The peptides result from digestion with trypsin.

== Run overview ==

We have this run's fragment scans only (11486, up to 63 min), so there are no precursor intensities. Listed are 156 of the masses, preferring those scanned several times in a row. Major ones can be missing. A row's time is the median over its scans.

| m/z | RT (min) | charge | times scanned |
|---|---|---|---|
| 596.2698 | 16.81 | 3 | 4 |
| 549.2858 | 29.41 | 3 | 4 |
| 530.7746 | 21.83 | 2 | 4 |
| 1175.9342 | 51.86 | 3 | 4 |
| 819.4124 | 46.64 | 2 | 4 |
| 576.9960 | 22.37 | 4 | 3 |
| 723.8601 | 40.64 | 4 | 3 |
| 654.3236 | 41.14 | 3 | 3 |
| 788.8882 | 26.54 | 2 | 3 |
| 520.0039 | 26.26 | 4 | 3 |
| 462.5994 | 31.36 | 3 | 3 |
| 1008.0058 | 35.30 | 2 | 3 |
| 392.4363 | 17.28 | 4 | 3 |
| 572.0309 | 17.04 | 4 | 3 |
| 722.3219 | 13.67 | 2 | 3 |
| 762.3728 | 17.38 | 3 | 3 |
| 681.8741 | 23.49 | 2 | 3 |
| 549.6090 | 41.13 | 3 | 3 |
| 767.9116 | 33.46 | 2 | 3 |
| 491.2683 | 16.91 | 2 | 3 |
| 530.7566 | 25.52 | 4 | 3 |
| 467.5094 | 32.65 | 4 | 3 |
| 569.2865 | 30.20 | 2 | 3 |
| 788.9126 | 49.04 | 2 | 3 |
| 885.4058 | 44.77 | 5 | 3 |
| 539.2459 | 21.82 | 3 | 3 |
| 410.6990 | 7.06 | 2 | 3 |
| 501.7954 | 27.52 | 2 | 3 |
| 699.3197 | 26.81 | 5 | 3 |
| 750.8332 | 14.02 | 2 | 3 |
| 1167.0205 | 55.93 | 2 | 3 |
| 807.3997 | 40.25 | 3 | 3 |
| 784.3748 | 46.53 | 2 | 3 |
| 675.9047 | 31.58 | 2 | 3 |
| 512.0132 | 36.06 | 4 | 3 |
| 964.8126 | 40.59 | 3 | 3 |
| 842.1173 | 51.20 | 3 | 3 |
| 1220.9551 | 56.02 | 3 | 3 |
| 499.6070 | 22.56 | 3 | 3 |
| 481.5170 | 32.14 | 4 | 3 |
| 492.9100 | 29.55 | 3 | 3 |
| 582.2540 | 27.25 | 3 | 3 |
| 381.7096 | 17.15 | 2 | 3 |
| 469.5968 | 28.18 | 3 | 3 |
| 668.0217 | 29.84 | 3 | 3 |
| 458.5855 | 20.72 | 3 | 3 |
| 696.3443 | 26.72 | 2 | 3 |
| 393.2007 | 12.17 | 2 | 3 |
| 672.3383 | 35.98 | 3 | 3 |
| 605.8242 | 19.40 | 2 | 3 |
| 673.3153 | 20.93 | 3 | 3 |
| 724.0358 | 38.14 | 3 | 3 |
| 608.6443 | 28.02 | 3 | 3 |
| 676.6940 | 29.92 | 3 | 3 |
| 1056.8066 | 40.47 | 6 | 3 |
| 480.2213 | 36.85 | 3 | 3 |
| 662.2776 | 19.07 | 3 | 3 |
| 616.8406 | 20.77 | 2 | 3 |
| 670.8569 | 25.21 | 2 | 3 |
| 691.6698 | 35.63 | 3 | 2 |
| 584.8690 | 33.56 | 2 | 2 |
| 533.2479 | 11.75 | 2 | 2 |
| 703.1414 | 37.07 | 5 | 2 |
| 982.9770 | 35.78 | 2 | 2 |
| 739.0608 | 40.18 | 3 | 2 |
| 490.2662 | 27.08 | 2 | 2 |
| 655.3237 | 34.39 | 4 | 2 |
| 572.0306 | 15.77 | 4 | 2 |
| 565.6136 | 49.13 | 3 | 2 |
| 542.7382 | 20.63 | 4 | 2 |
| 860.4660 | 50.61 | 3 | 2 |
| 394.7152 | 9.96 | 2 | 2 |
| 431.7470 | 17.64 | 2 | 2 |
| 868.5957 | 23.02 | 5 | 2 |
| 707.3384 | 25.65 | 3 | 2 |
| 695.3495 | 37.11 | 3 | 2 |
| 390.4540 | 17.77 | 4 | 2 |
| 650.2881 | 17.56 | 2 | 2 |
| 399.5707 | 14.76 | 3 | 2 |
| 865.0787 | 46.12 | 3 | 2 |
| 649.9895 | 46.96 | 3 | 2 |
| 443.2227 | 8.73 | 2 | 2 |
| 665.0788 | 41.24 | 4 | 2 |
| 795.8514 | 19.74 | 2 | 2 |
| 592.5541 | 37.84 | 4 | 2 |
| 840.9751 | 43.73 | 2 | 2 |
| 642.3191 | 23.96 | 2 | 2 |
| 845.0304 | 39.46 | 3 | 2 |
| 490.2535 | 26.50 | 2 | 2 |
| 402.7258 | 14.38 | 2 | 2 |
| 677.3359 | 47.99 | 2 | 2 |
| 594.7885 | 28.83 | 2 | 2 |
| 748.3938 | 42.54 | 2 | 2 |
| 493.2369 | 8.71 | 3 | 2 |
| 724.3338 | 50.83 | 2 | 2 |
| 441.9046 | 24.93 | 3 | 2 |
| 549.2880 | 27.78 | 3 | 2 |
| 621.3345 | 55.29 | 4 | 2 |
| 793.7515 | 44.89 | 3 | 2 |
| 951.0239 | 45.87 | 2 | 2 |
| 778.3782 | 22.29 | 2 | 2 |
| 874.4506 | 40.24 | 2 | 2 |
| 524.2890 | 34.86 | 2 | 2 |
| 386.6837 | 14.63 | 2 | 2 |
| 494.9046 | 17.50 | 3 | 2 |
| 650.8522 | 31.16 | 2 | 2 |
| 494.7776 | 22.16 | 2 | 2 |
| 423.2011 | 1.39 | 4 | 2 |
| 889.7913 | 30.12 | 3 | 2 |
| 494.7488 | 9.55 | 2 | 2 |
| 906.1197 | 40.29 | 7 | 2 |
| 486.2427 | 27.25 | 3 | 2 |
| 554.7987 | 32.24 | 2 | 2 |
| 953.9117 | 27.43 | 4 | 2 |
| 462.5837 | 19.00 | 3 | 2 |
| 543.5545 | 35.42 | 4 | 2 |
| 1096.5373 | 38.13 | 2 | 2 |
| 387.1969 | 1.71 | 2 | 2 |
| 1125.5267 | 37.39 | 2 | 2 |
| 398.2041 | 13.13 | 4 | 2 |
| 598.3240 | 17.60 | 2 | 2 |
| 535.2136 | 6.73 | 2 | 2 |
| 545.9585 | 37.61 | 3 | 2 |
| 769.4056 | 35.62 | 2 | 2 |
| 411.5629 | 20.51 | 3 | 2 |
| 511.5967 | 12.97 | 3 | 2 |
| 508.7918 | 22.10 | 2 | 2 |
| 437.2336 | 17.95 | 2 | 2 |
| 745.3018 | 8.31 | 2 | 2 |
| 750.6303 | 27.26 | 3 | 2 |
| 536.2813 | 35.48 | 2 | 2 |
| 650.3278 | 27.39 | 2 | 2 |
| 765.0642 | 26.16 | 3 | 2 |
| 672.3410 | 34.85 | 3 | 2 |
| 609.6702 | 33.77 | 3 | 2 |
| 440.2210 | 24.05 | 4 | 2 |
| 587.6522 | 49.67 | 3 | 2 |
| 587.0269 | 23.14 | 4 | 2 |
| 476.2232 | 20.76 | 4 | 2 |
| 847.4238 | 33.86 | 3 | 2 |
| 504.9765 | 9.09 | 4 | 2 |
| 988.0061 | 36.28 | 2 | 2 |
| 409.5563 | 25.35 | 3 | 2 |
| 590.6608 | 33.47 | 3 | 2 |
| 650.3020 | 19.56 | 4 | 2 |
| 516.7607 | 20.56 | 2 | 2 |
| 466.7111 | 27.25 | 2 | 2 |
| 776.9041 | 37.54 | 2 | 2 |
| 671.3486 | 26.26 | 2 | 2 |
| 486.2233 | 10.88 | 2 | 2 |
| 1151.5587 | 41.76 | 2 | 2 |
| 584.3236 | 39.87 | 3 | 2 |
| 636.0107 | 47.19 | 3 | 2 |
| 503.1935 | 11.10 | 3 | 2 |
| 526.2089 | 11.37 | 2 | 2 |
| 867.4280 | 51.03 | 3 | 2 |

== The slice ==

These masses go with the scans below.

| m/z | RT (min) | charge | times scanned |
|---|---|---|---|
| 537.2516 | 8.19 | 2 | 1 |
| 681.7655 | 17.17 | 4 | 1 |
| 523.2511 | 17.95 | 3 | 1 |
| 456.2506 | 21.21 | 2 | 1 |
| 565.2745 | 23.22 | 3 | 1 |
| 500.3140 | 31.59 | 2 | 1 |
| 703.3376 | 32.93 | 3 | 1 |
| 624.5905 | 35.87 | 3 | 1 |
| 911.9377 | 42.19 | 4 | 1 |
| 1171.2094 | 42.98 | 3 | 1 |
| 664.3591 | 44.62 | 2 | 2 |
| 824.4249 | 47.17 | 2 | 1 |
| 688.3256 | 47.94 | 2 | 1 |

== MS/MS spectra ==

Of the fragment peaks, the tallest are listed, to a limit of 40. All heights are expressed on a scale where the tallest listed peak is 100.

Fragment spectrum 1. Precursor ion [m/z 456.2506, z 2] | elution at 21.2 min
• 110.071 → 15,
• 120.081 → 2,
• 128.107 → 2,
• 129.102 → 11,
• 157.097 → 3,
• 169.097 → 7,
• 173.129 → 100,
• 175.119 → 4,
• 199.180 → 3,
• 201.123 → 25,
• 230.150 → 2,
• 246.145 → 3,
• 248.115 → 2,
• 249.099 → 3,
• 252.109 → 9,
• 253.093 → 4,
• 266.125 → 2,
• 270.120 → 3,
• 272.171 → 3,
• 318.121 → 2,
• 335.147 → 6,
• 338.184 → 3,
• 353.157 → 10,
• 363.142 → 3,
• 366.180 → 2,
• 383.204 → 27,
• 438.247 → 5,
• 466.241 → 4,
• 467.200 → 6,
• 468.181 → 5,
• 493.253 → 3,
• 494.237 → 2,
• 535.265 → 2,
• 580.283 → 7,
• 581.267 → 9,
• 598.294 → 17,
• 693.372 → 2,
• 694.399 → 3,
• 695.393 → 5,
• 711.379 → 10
Peaks accounted for:
173.13	a2
383.20	y3
201.12	b2
598.29	y5
110.07	imm H
353.16	internal SQH
711.38	y6
252.11	internal HN
581.27	y5-NH3
580.28	y5-H2O
335.15	internal SQH-H2O
467.20	internal SQHN
466.24	internal ISQH
246.15	y2
493.25	y4-H2O
266.13	internal QH
693.37	y6-H2O
366.18	y3-NH3
494.24	y4-NH3
Match: SLISQHNI 0.98

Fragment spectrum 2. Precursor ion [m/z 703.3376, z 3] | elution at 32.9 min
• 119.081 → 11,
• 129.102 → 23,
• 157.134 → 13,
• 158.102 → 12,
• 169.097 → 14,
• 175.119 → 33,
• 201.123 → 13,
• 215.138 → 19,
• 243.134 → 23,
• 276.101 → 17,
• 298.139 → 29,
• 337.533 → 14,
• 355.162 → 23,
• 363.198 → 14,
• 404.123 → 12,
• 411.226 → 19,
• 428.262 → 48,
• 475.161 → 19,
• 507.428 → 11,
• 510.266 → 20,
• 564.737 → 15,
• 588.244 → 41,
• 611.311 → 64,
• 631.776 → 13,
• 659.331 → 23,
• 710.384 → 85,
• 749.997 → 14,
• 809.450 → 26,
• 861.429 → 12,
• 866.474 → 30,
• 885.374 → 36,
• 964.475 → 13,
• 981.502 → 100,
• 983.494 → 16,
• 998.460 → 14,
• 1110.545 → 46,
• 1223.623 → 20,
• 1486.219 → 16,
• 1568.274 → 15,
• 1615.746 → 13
Peaks accounted for:
981.50	y9
710.38	y6
611.31	y5
1110.55	y10
588.24	b6
885.37	b9
175.12	y1
866.47	y8
298.14	internal PAE
809.45	y7
243.13	internal EL
1223.62	y11
510.27	y4
411.23	internal PAEL
215.14	internal EL-CO
363.20	y3
998.46	b10
169.10	internal AP
157.13	a2
201.12	internal VT
964.48	y9-NH3
404.12	internal ADC[Carbamidomethyl]G
Match: IADC[Carbamidomethyl]GAPAELEN[Deamidated]GVVTFSTR 0.99

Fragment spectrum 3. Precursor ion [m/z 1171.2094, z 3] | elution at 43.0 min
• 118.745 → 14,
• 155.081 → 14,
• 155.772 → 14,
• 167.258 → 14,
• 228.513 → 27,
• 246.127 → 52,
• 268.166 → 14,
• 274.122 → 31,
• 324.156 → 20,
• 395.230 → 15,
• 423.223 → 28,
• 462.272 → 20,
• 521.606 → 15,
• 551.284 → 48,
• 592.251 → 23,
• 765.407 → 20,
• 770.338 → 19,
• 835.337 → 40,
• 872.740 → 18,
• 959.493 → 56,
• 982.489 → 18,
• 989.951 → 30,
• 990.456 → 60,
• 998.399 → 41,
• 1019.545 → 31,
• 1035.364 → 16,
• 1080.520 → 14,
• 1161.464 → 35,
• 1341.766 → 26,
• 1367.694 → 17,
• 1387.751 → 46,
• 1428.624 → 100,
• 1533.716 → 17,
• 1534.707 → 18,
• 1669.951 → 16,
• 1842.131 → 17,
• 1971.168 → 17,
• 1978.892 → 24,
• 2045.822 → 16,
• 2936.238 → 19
Peaks accounted for:
1428.62	y12
990.46	y17^2+ 13C
246.13	a2
551.28	internal PPEVQ
998.40	y8
835.34	y7
1161.46	y9
274.12	b2
989.95	y17^2+
423.22	internal PPEV
1978.89	y17
592.25	y4
324.16	internal PPE
462.27	internal PPGPL
1534.71	b15 13C
1533.72	b15
268.17	internal GPL
Match: C[Carbamidomethyl]LWDPPGPLSGPAGQPPEVQPGLYYGADEQC[Carbamidomethyl]R 0.60; another sequence or form 0.40

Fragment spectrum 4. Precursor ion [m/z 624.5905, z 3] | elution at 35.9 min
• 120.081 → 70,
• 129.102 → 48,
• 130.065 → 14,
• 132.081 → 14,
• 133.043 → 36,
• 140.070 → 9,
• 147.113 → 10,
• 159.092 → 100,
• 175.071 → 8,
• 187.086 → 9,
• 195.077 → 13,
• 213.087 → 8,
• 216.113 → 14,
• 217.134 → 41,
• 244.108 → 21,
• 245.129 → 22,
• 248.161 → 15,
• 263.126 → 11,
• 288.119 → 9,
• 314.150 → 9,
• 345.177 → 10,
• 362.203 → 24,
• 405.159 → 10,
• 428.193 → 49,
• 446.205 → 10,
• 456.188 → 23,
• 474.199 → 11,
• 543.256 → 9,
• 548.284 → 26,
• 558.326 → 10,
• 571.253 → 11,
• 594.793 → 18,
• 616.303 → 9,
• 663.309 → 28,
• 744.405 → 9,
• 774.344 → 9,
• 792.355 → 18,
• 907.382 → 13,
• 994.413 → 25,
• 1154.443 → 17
Peaks accounted for:
159.09	imm W
120.08	imm F
129.10	y1-H2O
217.13	internal PF-CO
133.04	imm C(cam)
663.31	y5
548.28	y4
994.41	y8
362.20	y3
456.19	b4-H2O
245.13	internal PF
244.11	internal GW
792.36	y6
1154.44	y9
248.16	y2
216.11	internal GW-CO
907.38	y7
571.25	b5
474.20	b4
446.21	a4
405.16	internal PFC[Carbamidomethyl]
147.11	y1
345.18	y3-NH3
543.26	a5
288.12	b3
774.34	y6-H2O
213.09	b2-H2O
Match: ETGWPFC[Carbamidomethyl]SDEDWNTK 0.99

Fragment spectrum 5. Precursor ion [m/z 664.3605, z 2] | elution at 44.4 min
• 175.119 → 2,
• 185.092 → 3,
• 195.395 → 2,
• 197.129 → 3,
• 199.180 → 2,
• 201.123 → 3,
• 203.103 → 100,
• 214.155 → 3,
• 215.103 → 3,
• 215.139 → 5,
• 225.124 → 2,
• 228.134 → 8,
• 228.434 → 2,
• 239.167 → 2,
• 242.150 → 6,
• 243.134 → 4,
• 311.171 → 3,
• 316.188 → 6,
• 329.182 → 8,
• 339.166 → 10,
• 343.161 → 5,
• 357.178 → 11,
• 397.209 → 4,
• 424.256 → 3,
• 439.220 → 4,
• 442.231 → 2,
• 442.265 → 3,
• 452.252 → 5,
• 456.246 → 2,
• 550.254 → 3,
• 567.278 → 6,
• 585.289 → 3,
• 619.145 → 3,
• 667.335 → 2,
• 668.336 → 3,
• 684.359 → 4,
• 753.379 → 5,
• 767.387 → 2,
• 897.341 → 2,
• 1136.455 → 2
Peaks accounted for:
203.10	y2
357.18	b3
339.17	b3-H2O
329.18	a3
228.13	internal LN
242.15	internal IQ
316.19	y3
567.28	b5-H2O
215.14	a2
753.38	b7-H2O
343.16	internal NLD
452.25	b4-H2O
684.36	b6
243.13	b2
215.10	internal DV
201.12	internal SI
185.09	y2-H2O
585.29	b5
442.27	internal SIQL
214.16	internal IQ-CO
225.12	b2-H2O
442.23	internal NLDV
456.25	internal LNLD
667.34	b6-NH3
Match: ELNLDVSIQLPS 0.50; ELNLDVSLQLPS 0.50
I/L variants: identical fragment masses.

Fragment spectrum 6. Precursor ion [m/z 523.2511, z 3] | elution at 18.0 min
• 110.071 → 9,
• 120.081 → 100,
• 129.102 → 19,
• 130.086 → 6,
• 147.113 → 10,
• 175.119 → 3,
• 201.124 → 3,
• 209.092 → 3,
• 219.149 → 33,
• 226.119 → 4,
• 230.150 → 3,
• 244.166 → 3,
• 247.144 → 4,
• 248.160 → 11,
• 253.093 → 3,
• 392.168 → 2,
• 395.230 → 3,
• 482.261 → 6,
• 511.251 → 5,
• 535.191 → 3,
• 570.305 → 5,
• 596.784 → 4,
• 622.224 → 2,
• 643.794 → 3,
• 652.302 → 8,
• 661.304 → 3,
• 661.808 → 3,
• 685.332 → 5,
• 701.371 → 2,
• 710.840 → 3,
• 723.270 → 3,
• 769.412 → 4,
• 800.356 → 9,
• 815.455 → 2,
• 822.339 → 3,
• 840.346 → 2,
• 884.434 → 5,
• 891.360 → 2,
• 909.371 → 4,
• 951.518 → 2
Peaks accounted for:
120.08	imm F
219.15	a2
129.10	y1-H2O
248.16	y2
147.11	y1
110.07	imm H
652.30	y12-H2O^2+
482.26	y4
130.09	y1-NH3
884.43	y8
511.25	y9^2+
769.41	y7
247.14	b2
596.78	y11^2+
710.84	y13^2+
661.81	y12^2+ 13C
395.23	y3
230.15	y2-H2O
661.30	y12^2+
253.09	internal HD
201.12	internal TV
Match: FVEGNHDSTVSFTK 0.99

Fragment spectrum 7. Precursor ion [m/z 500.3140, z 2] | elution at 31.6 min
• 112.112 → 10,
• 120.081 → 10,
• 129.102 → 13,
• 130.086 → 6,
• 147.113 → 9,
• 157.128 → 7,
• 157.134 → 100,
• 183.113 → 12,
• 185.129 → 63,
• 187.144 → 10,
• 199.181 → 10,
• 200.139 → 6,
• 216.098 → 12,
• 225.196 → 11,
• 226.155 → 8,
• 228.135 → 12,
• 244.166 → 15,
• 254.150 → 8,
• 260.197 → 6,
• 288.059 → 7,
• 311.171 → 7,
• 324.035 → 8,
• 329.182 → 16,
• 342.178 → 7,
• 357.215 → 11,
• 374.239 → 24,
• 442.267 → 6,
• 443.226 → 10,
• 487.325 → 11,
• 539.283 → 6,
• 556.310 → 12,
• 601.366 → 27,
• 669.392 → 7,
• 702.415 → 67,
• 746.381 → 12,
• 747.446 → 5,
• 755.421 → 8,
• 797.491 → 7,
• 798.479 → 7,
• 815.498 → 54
Peaks accounted for:
157.13	a2
702.42	y6
185.13	b2
815.50	y7
601.37	y5
374.24	y3
329.18	internal LTN
244.17	y4^2+
129.10	y1-H2O
228.14	internal NL
216.10	internal TN
487.33	y4
357.22	y3-NH3
443.23	internal TNLN
147.11	y1
311.17	internal LTN-H2O
342.18	internal NLN
797.49	y7-H2O
798.48	y7-NH3
200.14	internal NL-CO
260.20	y2
130.09	y1-NH3
442.27	internal LLTN
Match: ALLTNLNLK 0.99

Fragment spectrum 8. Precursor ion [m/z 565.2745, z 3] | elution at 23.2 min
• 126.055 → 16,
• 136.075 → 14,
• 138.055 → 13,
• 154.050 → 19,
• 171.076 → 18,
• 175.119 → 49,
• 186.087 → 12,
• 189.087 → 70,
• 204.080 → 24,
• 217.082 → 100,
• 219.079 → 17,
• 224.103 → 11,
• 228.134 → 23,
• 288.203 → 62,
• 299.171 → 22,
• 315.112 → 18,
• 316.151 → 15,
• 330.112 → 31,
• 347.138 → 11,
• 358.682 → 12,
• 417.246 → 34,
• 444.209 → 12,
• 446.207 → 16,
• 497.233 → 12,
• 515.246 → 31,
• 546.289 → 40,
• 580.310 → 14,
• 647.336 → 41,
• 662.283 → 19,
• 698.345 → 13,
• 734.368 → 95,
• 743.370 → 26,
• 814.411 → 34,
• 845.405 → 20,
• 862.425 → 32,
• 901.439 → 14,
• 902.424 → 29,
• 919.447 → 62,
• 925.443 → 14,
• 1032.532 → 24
Peaks accounted for:
217.08	b2
734.37	y6
189.09	a2
288.20	y2
919.45	y8
175.12	y1
647.34	y5
546.29	y4
417.25	y3
862.43	y7
515.25	b5
902.42	y8-NH3
1032.53	y9
228.13	internal VQ
299.17	internal VQA
845.41	y7-NH3
662.28	b6
219.08	internal AM[Oxidation]
446.21	internal VQAM[Oxidation]
316.15	b3
901.44	y8-H2O
358.68	y6-H2O^2+
444.21	b4
186.09	internal GQ
497.23	b5-H2O
347.14	internal QAM[Oxidation]
Match: SEVQAM[Oxidation]LGQSTEELR 0.99

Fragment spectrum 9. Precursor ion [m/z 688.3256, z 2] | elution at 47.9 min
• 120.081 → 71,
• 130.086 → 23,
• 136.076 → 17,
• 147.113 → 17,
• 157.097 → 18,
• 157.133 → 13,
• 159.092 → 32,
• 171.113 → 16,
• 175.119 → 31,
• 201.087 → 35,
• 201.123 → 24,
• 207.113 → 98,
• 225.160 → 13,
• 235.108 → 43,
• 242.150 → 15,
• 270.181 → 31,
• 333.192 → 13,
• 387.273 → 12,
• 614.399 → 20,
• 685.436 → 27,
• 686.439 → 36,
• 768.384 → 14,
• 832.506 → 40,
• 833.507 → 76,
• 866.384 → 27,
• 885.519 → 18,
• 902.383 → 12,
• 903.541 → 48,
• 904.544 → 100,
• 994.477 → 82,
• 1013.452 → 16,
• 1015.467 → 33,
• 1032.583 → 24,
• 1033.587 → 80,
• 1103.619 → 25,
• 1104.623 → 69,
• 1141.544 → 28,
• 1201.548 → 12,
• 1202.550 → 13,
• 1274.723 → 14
Peaks accounted for:
207.11	a2
994.48	y7
120.08	imm F
235.11	b2
159.09	imm W
1141.54	y8
130.09	y1-NH3
147.11	y1
333.19	y2
Match: SFFPENWLWK with a sodium ion in place of a proton (+21.982 Da) (unlocalised) 0.40; another sequence or form 0.60

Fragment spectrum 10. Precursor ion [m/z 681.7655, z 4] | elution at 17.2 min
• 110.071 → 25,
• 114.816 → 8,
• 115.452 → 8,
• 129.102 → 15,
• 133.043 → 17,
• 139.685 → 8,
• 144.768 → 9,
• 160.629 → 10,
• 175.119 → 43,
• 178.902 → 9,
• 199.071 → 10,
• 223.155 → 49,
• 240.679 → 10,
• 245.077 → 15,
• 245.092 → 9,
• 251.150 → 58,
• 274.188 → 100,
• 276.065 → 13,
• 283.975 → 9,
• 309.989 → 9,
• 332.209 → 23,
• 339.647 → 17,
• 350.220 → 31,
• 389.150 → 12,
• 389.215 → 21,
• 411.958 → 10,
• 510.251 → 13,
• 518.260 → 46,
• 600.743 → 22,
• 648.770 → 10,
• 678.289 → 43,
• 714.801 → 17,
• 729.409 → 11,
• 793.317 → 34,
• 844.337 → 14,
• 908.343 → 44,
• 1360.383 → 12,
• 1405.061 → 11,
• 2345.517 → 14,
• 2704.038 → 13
Peaks accounted for:
274.19	y2
251.15	b2
223.16	a2
518.26	y4
908.34	y7
678.29	y5
175.12	y1
793.32	y6
350.22	b3
110.07	imm H
332.21	b3-H2O
600.74	b10^2+
389.22	y3
133.04	imm C(cam)
714.80	b12^2+
339.65	y5^2+
245.08	internal DE
844.34	b15^2+
510.25	b4
276.07	internal C[Carbamidomethyl]N[Deamidated]
389.15	internal DC[Carbamidomethyl]L
648.77	b11-NH3^2+
Match: HLVC[Carbamidomethyl]N[Deamidated]GDKDC[Carbamidomethyl]LDGSDEDDC[Carbamidomethyl]EDVR 0.90

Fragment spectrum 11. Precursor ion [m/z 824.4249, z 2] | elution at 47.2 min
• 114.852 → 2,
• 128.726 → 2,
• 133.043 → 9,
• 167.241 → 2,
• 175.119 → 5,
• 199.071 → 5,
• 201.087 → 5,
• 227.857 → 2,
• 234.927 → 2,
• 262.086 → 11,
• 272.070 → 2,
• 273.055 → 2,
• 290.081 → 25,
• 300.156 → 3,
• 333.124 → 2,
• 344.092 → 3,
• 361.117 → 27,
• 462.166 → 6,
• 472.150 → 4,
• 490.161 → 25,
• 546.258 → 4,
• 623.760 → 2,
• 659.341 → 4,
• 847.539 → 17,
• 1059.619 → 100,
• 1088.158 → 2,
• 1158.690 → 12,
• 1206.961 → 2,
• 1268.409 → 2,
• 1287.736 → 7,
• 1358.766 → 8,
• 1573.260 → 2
Peaks accounted for:
1059.62	y9
361.12	b3
490.16	b4
290.08	b2
847.54	y7
1158.69	y10
262.09	a2
133.04	a1
1358.77	y12
1287.74	y11
462.17	a4
201.09	internal EA
175.12	y1
472.15	b4-H2O
546.26	internal PDVSF
659.34	internal PDVSFL
300.16	internal AEV
272.07	b2-H2O
333.12	a3
Match: C[Carbamidomethyl]EAEVPDVSFLLLR 0.90

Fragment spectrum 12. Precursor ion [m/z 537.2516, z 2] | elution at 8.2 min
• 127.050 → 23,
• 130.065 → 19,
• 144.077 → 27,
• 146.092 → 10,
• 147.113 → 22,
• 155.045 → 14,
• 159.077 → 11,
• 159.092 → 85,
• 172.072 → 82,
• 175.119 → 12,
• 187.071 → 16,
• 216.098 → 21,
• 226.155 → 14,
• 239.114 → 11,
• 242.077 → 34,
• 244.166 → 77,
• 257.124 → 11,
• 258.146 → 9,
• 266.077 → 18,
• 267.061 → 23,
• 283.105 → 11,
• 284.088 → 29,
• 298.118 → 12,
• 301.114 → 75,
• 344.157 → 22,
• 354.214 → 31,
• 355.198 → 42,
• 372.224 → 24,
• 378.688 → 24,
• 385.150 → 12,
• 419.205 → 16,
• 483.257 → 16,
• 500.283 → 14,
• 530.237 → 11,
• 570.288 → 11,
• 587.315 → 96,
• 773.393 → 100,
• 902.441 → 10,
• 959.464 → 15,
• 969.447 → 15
Peaks accounted for: -
Match: none found

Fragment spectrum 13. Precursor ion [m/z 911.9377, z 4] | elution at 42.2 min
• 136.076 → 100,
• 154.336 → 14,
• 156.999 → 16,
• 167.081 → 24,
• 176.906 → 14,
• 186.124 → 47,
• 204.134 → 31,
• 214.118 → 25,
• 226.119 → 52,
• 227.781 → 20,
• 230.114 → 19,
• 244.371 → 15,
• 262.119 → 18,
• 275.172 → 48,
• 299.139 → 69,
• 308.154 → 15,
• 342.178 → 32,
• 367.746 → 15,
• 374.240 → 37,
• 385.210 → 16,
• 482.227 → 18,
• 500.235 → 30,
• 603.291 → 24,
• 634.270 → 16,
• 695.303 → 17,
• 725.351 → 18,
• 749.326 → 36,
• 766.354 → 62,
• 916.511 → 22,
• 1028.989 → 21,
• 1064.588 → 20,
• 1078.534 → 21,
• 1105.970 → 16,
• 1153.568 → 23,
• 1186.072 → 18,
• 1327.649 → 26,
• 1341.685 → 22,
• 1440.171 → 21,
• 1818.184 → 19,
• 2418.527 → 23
Peaks accounted for:
136.08	imm Y
766.35	b6
226.12	internal PQ
275.17	y3
186.12	a2
374.24	y4
749.33	b6-NH3
342.18	b3
204.13	y2
500.24	internal PSVTD
1327.65	y25^2+
214.12	b2
603.29	b5
1341.69	y13
916.51	y10
230.11	internal TQ
1186.07	y22^2+
262.12	internal FN
385.21	internal PSVT
Match: NVQFNYPQPSVTDVTQNSFHN[Deamidated]YFGGSEIVVAGK 0.75; NVQFNYPQPSVTDVTQN[Deamidated]SFHNYFGGSEIVVAGK 0.05; another sequence or form 0.20
The fragments leave the site open.

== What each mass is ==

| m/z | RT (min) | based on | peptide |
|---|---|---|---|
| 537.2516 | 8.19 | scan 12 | no label |
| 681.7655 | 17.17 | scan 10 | HLVC[Carbamidomethyl]N[Deamidated]GDKDC[Carbamidomethyl]LDGSDEDDC[Carbamidomethyl]EDVR |
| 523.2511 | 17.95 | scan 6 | FVEGNHDSTVSFTK |
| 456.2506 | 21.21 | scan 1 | SLISQHNI |
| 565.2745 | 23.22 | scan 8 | SEVQAM[Oxidation]LGQSTEELR |
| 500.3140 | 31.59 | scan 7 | ALLTNLNLK |
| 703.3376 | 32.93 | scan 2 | IADC[Carbamidomethyl]GAPAELEN[Deamidated]GVVTFSTR |
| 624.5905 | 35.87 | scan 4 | ETGWPFC[Carbamidomethyl]SDEDWNTK |
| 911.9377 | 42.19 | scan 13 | NVQFNYPQPSVTDVTQNSFHN[Deamidated]YFGGSEIVVAGK (site uncertain) |
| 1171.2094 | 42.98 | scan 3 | C[Carbamidomethyl]LWDPPGPLSGPAGQPPEVQPGLYYGADEQC[Carbamidomethyl]R (uncertain) |
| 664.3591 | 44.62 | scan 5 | ELNLDVSIQLPS (I or L uncertain) |
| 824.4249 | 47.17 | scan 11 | C[Carbamidomethyl]EAEVPDVSFLLLR |
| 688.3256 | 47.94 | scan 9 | SFFPENWLWK plus a sodium ion in place of a proton (+21.982 Da), site not determined (only a guess) |